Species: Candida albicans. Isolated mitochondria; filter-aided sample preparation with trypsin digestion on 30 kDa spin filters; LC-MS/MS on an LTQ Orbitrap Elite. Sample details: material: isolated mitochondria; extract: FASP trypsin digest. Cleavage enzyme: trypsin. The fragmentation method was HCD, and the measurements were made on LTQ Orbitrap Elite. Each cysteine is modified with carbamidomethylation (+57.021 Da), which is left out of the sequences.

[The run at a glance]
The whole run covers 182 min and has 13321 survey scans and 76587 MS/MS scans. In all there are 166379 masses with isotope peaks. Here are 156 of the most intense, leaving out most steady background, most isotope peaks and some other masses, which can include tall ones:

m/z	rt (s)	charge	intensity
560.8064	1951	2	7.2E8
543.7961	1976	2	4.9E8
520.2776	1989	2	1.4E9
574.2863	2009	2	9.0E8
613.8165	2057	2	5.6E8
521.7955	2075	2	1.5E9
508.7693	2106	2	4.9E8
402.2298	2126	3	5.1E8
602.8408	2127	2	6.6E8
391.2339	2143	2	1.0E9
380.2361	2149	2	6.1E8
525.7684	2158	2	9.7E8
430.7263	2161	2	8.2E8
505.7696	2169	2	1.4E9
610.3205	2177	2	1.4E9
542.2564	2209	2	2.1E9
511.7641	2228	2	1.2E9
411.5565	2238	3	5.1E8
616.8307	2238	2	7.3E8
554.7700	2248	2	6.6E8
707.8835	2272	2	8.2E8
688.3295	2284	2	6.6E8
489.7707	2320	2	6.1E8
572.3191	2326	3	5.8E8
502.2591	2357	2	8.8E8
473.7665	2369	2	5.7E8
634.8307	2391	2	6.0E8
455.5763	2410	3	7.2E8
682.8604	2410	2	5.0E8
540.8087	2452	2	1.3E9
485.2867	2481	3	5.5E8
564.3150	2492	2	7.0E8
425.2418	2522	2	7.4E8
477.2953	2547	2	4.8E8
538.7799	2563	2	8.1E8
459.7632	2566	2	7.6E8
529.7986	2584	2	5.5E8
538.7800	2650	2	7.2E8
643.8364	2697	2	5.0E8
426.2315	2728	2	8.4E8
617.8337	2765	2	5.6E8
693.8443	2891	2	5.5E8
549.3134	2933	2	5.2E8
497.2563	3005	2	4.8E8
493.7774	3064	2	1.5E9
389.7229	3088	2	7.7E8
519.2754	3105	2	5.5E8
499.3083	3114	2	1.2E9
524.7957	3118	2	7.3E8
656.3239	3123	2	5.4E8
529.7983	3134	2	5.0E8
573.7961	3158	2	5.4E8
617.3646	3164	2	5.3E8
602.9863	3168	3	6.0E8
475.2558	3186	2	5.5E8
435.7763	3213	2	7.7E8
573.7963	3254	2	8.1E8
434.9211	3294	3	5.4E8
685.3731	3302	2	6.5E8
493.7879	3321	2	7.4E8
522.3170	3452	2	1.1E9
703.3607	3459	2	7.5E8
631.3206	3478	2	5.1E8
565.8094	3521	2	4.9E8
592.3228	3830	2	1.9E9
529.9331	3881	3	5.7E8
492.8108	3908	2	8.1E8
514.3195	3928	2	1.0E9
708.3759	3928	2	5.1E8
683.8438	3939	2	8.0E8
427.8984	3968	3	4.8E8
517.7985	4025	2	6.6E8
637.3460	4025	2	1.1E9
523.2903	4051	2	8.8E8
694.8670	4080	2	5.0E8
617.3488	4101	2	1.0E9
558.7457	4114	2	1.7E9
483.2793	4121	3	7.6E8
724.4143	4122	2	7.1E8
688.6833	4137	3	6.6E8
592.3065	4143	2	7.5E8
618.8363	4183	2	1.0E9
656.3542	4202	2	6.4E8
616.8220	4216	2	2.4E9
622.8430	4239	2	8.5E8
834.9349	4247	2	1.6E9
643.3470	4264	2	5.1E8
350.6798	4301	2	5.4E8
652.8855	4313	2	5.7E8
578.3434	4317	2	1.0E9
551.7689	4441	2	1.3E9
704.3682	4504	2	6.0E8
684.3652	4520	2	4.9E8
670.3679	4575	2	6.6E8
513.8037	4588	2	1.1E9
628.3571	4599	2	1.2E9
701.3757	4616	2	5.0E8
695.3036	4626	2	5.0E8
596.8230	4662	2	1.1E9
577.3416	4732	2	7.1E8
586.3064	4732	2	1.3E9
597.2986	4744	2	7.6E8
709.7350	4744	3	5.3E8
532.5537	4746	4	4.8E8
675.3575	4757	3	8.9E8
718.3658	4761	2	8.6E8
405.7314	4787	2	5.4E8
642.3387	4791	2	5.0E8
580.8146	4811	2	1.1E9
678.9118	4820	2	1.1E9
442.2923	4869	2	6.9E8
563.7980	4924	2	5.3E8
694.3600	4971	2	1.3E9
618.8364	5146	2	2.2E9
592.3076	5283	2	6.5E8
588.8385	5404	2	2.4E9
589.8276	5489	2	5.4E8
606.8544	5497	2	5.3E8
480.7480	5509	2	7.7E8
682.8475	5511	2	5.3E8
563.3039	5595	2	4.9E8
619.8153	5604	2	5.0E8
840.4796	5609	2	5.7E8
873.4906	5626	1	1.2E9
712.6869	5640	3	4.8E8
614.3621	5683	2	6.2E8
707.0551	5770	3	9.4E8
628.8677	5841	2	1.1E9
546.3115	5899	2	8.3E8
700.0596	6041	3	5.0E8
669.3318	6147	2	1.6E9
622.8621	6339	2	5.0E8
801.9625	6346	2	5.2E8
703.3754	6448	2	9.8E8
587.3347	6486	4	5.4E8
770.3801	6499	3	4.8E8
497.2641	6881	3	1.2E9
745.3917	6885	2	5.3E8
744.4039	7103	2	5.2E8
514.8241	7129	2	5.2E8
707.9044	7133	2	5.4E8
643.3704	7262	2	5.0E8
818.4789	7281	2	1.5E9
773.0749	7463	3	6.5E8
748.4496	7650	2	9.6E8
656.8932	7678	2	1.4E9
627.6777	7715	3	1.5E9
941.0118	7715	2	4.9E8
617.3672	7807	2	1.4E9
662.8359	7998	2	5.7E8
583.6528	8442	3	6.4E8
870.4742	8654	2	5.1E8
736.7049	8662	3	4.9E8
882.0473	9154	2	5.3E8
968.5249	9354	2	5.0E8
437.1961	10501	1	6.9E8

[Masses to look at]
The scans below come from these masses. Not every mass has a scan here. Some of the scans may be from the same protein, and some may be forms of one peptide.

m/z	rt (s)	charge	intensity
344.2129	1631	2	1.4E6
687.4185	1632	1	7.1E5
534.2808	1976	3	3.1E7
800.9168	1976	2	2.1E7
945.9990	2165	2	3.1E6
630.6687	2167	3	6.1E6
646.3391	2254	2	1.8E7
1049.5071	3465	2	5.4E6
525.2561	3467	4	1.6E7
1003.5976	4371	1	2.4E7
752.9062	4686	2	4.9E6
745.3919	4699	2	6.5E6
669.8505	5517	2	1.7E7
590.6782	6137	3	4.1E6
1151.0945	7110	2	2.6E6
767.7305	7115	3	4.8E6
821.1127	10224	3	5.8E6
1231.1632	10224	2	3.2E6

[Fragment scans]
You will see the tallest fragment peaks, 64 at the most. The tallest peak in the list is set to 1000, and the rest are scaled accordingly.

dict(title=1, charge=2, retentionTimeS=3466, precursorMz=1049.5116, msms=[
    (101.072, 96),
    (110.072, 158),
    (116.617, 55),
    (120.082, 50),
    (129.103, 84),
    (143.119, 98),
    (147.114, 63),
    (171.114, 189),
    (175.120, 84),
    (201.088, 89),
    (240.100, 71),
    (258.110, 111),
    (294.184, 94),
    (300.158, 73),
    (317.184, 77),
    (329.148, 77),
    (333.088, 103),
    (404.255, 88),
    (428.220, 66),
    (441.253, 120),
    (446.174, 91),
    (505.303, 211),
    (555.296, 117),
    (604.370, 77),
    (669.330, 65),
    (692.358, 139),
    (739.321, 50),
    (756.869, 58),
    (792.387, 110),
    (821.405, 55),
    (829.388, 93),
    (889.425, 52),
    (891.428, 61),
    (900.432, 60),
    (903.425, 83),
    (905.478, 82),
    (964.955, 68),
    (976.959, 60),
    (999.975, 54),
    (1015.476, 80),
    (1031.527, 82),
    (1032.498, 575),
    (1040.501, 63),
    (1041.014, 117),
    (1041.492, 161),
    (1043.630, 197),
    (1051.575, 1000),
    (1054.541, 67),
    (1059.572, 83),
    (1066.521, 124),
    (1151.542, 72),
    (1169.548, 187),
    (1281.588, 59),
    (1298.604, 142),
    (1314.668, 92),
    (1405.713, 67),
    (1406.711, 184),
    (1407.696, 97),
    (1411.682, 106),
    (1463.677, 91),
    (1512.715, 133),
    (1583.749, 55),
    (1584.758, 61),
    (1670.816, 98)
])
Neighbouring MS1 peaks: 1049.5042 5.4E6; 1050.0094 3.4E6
Best hit: VAEQSATIEHPNEHNFFK 99%
Identified fragments:
  101.072 immonium Q
  110.072 immonium H
  120.082 immonium F
  129.103 y1-H2O
  143.119 a2
  147.114 y1
  171.114 b2
  201.088 int. AE
  240.100 int. EQ-H2O
  258.110 int. EQ
  294.184 y2
  300.158 b3
  329.148 int. AEQ
  428.220 b4
  441.253 y3
  555.296 y4
  669.330 b7-H2O
  692.358 y5
  739.321 int. PNEHNF
  756.869 y12^2+
  792.387 y13^2+
  821.405 y6
  829.388 b15^2+
  891.428 y15-NH3^2+
  999.975 y17^2+
  1015.476 y8-NH3
  1032.498 y8
  1040.501 precursor-H2O^2+
  1066.521 b10
  1151.542 y9-H2O
  1169.548 y9
  1281.588 y10-NH3
  1298.604 y10
  1411.682 y11
  1512.715 y12
  1670.816 y14

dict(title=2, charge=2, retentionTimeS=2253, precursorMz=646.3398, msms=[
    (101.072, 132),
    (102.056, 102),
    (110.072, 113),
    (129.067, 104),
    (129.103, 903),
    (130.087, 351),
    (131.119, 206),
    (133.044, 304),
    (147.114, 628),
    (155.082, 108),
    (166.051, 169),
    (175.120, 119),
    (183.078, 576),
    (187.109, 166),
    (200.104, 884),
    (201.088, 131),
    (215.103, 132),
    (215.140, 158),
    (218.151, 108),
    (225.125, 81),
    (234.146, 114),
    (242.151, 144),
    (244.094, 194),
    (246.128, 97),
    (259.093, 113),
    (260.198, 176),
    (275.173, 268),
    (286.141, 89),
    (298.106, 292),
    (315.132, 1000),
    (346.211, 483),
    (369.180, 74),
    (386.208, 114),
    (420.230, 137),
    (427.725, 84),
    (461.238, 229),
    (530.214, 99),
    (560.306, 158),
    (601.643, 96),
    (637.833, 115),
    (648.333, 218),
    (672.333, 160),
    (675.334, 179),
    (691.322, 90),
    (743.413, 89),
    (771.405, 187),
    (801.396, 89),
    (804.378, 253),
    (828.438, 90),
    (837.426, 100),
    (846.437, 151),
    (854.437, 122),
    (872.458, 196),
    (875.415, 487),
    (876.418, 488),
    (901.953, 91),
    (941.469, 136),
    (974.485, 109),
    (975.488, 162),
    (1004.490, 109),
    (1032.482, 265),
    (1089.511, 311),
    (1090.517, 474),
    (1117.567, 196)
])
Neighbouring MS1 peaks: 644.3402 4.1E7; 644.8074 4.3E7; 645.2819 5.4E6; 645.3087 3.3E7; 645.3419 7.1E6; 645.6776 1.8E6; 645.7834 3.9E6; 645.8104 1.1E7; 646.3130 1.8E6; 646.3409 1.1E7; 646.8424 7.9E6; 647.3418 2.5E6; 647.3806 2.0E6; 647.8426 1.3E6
Best hit: RLEEGSVTCIK 99%
Identified fragments:
  102.056 immonium E
  129.103 y1-H2O
  130.087 y1-NH3
  133.044 immonium C(cam)
  147.114 y1
  260.198 y2
  386.208 b7^2+
  420.230 y3
  427.725 b8-H2O^2+
  637.833 precursor-NH3^2+
  672.333 b6
  743.413 a7
  771.405 b7
  854.437 b8-H2O
  872.458 b8
  876.418 y8-NH3
  1004.490 a9
  1032.482 b9
  1117.567 y10-H2O

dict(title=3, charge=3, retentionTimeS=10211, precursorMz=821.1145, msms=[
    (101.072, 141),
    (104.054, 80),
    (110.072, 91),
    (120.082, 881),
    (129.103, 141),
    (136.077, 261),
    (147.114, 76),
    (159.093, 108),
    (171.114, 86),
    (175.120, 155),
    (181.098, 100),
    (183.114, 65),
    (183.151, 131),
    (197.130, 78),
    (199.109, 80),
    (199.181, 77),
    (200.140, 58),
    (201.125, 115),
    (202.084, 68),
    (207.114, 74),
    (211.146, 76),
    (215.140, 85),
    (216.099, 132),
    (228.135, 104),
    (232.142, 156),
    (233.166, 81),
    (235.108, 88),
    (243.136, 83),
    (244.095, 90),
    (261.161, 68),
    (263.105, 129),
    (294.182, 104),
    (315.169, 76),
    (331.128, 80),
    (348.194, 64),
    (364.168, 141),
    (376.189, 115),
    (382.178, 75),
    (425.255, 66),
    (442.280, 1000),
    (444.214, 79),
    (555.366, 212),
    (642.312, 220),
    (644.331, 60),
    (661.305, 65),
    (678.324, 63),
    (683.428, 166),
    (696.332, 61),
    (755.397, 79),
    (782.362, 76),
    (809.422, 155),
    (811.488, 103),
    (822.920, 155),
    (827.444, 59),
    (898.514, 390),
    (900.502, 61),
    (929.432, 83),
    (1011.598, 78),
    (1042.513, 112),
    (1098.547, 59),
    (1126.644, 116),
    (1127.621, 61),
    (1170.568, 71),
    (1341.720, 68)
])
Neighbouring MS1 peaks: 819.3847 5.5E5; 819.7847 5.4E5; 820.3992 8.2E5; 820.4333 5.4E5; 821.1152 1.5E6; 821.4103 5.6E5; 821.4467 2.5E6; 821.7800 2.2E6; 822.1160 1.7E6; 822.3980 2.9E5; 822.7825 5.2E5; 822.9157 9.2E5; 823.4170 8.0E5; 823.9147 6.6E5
Best hit: FSFLSNIPTLSQDISQQIPIGR 99%
Identified fragments:
  101.072 immonium Q
  120.082 immonium F
  171.114 int. IG
  175.120 y1
  181.098 int. PT-H2O
  183.114 int. LS-H2O
  183.151 int. IP-CO
  197.130 int. TL-H2O
  199.109 int. PT
  200.140 int. NI-CO
  201.125 int. LS
  202.084 int. SN
  207.114 a2
  211.146 int. IP
  215.140 int. TL
  216.099 int. SQ
  228.135 int. NI
  232.142 y2
  233.166 int. FL-CO
  235.108 b2
  244.095 int. QD
  261.161 int. FL
  315.169 int. LSN
  331.128 int. SQD
  348.194 int. SFL
  364.168 b3-H2O
  382.178 b3
  425.255 y4-NH3
  442.280 y4
  444.214 int. LSQD
  555.366 y5
  642.312 int. PTLSQD
  678.324 b6-H2O
  683.428 y6
  696.332 b6
  809.422 b7
  811.488 y7
  898.514 y8
  1011.598 y9
  1126.644 y10
  1341.720 y12

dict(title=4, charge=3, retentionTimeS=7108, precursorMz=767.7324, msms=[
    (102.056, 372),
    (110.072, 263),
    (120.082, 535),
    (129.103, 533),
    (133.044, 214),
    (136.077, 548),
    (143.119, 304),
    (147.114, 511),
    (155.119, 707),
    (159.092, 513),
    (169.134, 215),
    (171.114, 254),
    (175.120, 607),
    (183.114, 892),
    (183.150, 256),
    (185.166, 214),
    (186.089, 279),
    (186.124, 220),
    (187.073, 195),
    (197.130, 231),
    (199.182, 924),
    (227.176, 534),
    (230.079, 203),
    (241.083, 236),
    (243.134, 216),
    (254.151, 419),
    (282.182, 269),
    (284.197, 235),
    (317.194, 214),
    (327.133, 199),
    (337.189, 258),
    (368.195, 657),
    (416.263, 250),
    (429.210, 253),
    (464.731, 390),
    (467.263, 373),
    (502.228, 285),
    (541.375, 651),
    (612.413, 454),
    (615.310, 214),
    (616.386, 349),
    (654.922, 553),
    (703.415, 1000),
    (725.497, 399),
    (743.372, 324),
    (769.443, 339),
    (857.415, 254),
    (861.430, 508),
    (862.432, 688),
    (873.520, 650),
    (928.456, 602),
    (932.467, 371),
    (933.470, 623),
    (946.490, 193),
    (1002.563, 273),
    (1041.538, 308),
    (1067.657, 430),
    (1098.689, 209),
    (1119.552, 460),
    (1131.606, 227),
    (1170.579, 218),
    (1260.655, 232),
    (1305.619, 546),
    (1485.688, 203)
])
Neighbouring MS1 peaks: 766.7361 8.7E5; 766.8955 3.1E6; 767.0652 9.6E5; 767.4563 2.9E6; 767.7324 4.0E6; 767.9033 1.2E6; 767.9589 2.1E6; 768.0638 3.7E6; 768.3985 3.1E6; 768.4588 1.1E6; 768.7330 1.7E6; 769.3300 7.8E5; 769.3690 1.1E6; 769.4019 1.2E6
Best hit: RTEDLQNALEEEGISSLVAAR 99%
Identified fragments:
  102.056 immonium E
  175.120 y1
  284.197 int. LVA
  317.194 y3
  416.263 y4
  429.210 b7^2+
  464.731 b8^2+
  502.228 b4
  615.310 b5
  616.386 y6
  703.415 y7
  743.372 b6
  857.415 b7
  873.520 y9
  928.456 b8
  1002.563 y10
  1041.538 b9
  1131.606 y11
  1170.579 b10
  1260.655 y12
  1485.688 b13

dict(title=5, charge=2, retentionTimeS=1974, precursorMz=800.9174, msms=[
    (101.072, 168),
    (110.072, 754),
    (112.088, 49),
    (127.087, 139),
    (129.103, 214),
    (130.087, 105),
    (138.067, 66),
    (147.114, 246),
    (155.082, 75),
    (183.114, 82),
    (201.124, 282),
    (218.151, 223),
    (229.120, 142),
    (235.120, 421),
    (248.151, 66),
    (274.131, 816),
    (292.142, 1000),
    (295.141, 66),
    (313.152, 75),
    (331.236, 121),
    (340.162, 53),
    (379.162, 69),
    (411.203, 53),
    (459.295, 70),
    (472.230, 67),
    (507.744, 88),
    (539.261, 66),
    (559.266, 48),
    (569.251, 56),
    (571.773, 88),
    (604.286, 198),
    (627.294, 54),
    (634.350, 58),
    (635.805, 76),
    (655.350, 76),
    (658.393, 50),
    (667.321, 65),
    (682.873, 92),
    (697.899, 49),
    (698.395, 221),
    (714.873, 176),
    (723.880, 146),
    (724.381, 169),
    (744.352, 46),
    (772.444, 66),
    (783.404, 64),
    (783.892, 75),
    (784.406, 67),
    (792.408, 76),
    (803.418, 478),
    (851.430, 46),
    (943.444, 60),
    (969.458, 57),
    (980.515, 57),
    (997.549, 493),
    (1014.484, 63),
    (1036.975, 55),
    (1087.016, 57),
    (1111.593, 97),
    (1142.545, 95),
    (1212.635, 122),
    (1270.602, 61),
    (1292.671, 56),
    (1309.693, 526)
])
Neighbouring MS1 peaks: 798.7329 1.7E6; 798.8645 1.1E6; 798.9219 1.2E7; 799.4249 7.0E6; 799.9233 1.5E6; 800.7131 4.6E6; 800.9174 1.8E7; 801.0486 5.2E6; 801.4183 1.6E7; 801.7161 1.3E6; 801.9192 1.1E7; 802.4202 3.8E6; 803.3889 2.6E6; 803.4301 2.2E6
Best hit: GPHPTNPGANAQQLAK 99%
Identified fragments:
  101.072 immonium Q
  110.072 immonium H
  127.087 a2
  129.103 y1-H2O
  130.087 y1-NH3
  147.114 y1
  155.082 b2
  201.124 y2-NH3
  218.151 y2
  235.120 int. PH
  274.131 b3-H2O
  292.142 b3
  295.141 int. PTN-H2O
  313.152 int. PTN
  331.236 y3
  340.162 int. NPGA
  411.203 int. PGANA
  459.295 y4
  472.230 b10^2+
  507.744 b11^2+
  539.261 int. PGANAQ
  571.773 b12^2+
  604.286 b6
  627.294 b13-NH3^2+
  635.805 b13^2+
  655.350 y13^2+
  658.393 y6
  714.873 y14-H2O^2+
  723.880 y14^2+
  724.381 y14^2+ isotope
  792.408 precursor-NH3^2+
  943.444 b10
  980.515 y10-NH3
  997.549 y10
  1014.484 b11
  1111.593 y11
  1142.545 b12
  1212.635 y12
  1270.602 b13
  1292.671 y13-NH3
  1309.693 y13

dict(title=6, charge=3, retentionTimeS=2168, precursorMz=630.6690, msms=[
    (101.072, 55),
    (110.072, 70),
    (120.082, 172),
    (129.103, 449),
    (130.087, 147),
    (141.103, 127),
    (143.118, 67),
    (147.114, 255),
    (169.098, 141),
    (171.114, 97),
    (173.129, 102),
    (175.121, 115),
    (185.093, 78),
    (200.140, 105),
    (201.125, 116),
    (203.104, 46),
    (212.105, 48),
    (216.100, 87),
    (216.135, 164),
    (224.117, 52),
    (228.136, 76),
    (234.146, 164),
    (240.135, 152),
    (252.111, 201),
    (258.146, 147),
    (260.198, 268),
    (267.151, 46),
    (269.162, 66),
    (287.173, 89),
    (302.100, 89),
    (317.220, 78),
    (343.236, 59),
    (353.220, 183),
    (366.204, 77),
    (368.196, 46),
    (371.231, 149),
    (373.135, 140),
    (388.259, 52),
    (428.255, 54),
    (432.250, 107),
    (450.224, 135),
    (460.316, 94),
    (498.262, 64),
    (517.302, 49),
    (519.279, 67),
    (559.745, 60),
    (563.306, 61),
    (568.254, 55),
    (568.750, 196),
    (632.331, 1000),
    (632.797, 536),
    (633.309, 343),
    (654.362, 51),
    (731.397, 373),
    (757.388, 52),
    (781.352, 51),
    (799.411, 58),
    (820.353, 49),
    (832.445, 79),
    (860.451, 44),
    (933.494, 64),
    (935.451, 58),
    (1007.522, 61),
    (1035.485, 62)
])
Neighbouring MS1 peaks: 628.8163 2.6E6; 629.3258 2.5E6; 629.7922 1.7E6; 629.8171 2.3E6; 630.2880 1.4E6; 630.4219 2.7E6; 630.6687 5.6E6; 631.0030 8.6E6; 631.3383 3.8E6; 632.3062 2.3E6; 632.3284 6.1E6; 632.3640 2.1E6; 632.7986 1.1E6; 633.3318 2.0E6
Best hit: SKAPAAGATTTTTPAITDSK 99%
Identified fragments:
  129.103 y1-H2O
  130.087 y1-NH3
  147.114 y1
  216.135 b2
  228.136 b5^2+
  234.146 y2
  240.135 int. APA
  269.162 b3-H2O
  287.173 b3
  366.204 y7^2+
  368.196 int. PAAGA
  450.224 y4
  498.262 int. PAITD
  563.306 y5
  654.362 b8
  731.397 y7
  832.445 y8
  933.494 y9

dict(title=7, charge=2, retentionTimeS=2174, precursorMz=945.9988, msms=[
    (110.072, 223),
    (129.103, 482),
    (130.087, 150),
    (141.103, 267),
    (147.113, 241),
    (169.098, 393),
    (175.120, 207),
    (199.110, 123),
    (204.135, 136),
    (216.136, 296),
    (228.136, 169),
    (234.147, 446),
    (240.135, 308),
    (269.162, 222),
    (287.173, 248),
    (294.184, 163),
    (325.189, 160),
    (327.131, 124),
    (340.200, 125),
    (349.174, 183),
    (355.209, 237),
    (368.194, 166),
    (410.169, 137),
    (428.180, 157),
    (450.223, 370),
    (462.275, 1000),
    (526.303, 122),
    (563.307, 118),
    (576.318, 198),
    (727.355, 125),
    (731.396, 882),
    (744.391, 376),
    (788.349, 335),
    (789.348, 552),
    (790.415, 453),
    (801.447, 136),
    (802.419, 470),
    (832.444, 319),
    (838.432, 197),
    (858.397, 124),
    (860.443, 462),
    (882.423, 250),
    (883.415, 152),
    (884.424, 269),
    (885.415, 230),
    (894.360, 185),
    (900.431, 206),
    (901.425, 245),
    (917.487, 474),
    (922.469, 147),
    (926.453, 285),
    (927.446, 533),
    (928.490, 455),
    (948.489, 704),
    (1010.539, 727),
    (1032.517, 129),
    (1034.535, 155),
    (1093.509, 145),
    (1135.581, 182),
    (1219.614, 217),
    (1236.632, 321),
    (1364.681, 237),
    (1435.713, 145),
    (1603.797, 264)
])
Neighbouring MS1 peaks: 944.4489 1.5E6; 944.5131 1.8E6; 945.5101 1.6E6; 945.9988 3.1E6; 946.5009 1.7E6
Best hit: SKAPAAGATTTTTPAITDSK picked at isotope +1 99%
Identified fragments:
  129.103 y1-H2O
  130.087 y1-NH3
  147.113 y1
  199.110 b2-NH3
  216.136 b2
  234.147 y2
  240.135 int. APA
  269.162 b3-H2O
  287.173 b3
  349.174 y3
  368.194 int. PAAGA
  450.223 y4
  526.303 b6
  563.307 y5
  731.396 y7
  802.419 y17^2+
  832.444 y8
  838.432 b10-H2O
  1034.535 y10
  1135.581 y11
  1219.614 y12-NH3
  1236.632 y12
  1364.681 y14
  1435.713 y15
  1603.797 y17

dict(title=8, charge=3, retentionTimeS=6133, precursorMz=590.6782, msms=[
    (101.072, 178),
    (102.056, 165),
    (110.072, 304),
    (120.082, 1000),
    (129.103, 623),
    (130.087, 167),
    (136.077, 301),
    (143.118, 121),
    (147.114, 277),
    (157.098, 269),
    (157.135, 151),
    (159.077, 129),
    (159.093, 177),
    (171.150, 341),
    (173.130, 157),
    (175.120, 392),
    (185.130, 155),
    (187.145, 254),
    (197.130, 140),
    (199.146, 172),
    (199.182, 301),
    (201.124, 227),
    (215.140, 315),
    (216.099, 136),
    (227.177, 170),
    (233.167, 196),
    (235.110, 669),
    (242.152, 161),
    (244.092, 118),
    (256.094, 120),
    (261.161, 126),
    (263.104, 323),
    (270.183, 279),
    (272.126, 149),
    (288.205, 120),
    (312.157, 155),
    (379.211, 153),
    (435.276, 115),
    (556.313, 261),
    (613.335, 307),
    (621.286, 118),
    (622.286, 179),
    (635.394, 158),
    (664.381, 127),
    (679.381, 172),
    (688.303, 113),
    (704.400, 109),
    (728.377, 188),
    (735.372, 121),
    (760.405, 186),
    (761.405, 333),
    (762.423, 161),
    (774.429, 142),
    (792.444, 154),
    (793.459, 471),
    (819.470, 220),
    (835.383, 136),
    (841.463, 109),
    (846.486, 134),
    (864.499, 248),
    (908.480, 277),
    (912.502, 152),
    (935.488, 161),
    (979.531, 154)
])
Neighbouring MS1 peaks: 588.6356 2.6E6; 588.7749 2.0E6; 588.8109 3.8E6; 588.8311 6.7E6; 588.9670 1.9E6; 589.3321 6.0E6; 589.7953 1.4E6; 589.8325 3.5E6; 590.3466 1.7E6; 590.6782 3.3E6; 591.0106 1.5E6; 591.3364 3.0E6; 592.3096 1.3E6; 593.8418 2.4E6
Best hit: LQHIQTALAGTSLFIR picked at isotope +1 99%
Identified fragments:
  101.072 immonium Q
  110.072 immonium H
  120.082 immonium F
  175.120 y1
  242.152 b2
  288.205 y2
  379.211 b3
  435.276 y3
  635.394 y5
  774.429 b7-H2O
  792.444 b7
  793.459 y7
  819.470 y15-H2O^2+
  846.486 y8-H2O
  864.499 y8

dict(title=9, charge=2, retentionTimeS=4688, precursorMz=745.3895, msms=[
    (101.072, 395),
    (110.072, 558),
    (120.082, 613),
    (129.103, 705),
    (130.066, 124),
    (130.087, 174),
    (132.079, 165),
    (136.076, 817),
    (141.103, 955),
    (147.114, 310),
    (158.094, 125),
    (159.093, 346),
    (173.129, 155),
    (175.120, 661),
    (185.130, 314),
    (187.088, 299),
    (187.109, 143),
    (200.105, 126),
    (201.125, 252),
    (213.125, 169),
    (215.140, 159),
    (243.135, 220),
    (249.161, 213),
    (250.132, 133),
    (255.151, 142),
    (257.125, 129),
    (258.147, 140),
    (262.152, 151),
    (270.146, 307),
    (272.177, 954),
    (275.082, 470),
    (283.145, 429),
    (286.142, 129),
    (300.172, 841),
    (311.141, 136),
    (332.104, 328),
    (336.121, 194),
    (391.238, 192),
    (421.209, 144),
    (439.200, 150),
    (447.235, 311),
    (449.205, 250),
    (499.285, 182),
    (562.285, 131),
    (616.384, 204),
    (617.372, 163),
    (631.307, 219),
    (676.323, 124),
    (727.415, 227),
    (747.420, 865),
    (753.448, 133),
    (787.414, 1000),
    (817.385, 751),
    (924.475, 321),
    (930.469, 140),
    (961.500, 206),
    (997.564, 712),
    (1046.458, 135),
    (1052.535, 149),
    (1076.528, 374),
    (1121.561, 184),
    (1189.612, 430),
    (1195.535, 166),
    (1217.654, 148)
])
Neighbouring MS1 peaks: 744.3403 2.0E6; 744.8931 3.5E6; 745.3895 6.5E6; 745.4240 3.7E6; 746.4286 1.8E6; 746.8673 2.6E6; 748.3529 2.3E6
Best hit: LWIDSEQGQATIK picked at isotope +1 90%
Identified fragments:
  101.072 immonium Q
  129.103 y1-H2O
  130.087 y1-NH3
  147.114 y1
  159.093 immonium W
  272.177 a2
  300.172 b2
  727.415 y7-H2O
  961.500 y9
  1076.528 y10
  1189.612 y11

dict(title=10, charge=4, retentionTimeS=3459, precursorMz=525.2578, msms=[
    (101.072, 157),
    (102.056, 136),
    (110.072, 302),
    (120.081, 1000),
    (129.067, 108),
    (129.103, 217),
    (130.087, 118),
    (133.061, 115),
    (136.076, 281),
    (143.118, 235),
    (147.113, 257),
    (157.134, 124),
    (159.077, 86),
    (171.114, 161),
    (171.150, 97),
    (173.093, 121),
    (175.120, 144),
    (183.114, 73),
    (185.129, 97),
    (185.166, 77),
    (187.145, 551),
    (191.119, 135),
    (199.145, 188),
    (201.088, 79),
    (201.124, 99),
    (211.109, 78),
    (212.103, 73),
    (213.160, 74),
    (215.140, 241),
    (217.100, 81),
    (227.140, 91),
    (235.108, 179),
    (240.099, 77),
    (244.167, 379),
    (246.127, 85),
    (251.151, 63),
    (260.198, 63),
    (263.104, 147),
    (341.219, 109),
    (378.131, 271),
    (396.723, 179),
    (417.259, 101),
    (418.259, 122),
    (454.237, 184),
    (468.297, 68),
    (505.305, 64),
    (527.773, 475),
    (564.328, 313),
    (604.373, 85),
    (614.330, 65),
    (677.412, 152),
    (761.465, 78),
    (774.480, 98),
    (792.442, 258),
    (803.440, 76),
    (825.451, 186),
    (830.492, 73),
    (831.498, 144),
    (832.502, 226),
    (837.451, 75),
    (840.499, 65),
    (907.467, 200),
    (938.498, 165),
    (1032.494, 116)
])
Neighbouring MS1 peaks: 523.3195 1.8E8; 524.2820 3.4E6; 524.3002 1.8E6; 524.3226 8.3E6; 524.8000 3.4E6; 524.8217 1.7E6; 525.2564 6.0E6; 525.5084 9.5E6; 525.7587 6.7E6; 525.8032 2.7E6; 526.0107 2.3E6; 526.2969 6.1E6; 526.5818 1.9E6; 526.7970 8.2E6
The same neutral mass as scan 1, in a different charge state and at about the same time. Shared peaks include scan 1's b2, y1 and y8.
Best hit: VAEQSATIEHPNEHNFFK 60%
Identified fragments:
  101.072 immonium Q
  102.056 immonium E
  110.072 immonium H
  120.081 immonium F
  129.103 y1-H2O
  130.087 y1-NH3
  143.118 a2
  147.113 y1
  171.114 b2
  1032.494 y8

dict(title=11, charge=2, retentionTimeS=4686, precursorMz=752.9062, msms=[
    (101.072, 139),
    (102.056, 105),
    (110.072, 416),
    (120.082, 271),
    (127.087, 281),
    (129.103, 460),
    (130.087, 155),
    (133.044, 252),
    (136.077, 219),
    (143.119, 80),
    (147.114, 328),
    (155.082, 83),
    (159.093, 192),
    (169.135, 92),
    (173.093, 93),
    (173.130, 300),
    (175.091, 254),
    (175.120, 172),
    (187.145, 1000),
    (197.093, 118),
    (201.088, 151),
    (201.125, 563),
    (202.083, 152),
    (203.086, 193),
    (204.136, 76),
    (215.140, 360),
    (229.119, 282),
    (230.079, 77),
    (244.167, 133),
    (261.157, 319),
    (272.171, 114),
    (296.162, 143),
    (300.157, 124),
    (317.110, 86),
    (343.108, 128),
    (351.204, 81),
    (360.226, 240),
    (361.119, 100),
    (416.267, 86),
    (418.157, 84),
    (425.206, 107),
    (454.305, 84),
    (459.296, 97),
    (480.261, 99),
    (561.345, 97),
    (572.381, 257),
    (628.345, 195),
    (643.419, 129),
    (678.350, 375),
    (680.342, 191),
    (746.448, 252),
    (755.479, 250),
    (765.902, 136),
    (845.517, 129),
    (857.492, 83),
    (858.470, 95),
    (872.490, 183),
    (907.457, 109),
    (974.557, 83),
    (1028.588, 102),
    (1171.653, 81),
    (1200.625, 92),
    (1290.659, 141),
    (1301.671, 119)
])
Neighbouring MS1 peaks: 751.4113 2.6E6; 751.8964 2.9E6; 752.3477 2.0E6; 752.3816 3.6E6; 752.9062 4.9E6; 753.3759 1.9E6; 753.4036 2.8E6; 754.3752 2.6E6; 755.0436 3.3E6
Best hit: TLSNDEVSSLVVGGK 90%
Identified fragments:
  102.056 immonium E
  129.103 y1-H2O
  130.087 y1-NH3
  147.114 y1
  187.145 a2
  204.136 y2
  215.140 b2
  261.157 y3
  317.110 int. SND
  360.226 y4
  459.296 y5
  572.381 y6
  746.448 y8
  845.517 y9
  974.557 y10
  1290.659 y13
  1301.671 b13
Another precursor seems to contribute: DIAEGLTQPGVYDK (2+, m/z 753.38): b2 229.119, b3 300.157, y3 425.206, y6 678.350, y8 907.457

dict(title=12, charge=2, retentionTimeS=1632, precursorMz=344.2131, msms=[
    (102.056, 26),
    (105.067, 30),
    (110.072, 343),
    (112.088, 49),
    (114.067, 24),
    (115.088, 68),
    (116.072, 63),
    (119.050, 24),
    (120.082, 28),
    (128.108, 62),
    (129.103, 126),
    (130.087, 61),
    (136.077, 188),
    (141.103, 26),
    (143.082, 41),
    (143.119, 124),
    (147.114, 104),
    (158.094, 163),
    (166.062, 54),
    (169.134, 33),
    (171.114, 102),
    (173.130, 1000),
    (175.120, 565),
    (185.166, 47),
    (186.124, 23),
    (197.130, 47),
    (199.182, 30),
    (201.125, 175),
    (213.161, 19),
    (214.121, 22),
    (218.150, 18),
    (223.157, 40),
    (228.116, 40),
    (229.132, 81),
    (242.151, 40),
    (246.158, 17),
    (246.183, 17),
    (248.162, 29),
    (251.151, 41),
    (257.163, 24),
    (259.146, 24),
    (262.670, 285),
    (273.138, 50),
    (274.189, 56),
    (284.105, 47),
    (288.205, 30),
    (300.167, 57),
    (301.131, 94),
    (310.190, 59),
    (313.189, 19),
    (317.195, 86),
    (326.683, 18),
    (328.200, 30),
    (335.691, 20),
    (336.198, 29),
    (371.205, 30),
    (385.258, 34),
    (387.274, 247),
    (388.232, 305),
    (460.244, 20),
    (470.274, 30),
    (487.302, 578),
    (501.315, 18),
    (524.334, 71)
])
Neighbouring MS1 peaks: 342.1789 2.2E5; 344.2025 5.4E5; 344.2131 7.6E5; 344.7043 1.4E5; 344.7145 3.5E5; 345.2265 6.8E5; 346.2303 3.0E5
Best hit: SIVAAAR 98%
Identified fragments:
  112.088 immonium R-NH3
  115.088 int. AA-CO
  143.082 int. AA
  143.119 int. VA-CO
  158.094 y1-NH3
  171.114 int. VA
  173.130 a2
  175.120 y1
  185.166 int. IV-CO
  201.125 b2
  213.161 int. IV
  214.121 int. AAA
  229.132 y2-NH3
  242.151 int. VAA
  246.158 y2
  300.167 y3-NH3
  313.189 int. VAAA
  317.195 y3
  371.205 y4-NH3
  388.232 y4
  470.274 y5-NH3
  487.302 y5

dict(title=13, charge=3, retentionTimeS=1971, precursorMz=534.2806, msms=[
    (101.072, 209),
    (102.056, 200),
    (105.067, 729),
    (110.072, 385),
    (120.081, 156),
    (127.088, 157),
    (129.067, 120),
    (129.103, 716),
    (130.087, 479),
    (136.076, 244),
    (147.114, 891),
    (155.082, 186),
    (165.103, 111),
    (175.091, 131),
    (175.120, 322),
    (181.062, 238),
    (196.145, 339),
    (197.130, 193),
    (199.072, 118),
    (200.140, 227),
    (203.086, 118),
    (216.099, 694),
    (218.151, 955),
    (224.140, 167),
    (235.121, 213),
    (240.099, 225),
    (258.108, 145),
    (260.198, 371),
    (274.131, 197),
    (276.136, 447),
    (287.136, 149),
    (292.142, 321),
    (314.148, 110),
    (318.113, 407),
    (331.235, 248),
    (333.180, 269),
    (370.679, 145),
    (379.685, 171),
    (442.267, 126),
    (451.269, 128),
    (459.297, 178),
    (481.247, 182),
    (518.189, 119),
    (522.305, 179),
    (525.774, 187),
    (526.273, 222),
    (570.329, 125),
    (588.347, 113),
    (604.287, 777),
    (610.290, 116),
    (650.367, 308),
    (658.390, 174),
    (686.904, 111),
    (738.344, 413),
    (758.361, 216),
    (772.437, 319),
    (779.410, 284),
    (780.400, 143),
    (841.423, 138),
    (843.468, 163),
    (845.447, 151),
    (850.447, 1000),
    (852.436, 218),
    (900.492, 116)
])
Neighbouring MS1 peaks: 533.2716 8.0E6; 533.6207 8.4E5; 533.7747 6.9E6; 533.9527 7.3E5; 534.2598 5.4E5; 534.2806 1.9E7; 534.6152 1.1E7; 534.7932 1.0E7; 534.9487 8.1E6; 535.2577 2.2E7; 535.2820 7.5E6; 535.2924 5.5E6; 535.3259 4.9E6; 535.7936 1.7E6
The same neutral mass as scan 5, at another charge and at about the same time. The peaks in common include that scan's b2, b3, b6, y1, y2, y3, y4 and y6.
Best hit: GPHPTNPGANAQQLAK 99%
Identified fragments:
  101.072 immonium Q
  110.072 immonium H
  127.088 a2
  129.103 y1-H2O
  130.087 y1-NH3
  147.114 y1
  155.082 b2
  200.140 y2-H2O
  218.151 y2
  274.131 b3-H2O
  292.142 b3
  314.148 int. NAQ
  331.235 y3
  370.679 b8-H2O^2+
  379.685 b8^2+
  442.267 y4-NH3
  459.297 y4
  570.329 y5-NH3
  604.287 b6
  658.390 y6
  758.361 b8
  772.437 y7
  843.468 y8
  900.492 y9

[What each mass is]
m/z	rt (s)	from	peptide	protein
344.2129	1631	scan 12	SIVAAAR	HMG1
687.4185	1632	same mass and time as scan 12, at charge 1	SIVAAAR	HMG1
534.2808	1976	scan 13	GPHPTNPGANAQQLAK	HMG1
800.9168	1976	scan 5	GPHPTNPGANAQQLAK	HMG1
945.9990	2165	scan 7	SKAPAAGATTTTTPAITDSK picked at isotope +1	HMG1
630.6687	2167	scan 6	SKAPAAGATTTTTPAITDSK	HMG1
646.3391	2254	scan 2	RLEEGSVTCIK	HMG1
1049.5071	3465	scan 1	VAEQSATIEHPNEHNFFK	HMG1
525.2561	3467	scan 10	VAEQSATIEHPNEHNFFK (uncertain)	HMG1, if the peptide is right
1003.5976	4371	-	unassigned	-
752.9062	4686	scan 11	TLSNDEVSSLVVGGK	HMG1
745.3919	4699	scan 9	LWIDSEQGQATIK picked at isotope +1	HMG1
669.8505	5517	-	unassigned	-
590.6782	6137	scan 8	LQHIQTALAGTSLFIR picked at isotope +1	HMG1
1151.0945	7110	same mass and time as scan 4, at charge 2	RTEDLQNALEEEGISSLVAAR	HMG1
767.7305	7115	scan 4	RTEDLQNALEEEGISSLVAAR	HMG1
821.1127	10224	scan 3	FSFLSNIPTLSQDISQQIPIGR	HMG1
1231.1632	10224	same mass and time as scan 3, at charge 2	FSFLSNIPTLSQDISQQIPIGR	HMG1

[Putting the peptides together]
- Scans 1, 2, 3, 4, 5, 6, 7, 8, 9, 11, 12 and 13: 10 peptides of 3-hydroxy-3-methylglutaryl-coenzyme A reductase 1 (HMG1, A0A1D8PD39). These scans cover residues 355-393, 436-457, 615-629, 762-774, 786-801, 862-868, 981-996, 1028-1047 and 1062-1072 of its 1073 residues. Scan 10 may belong here too.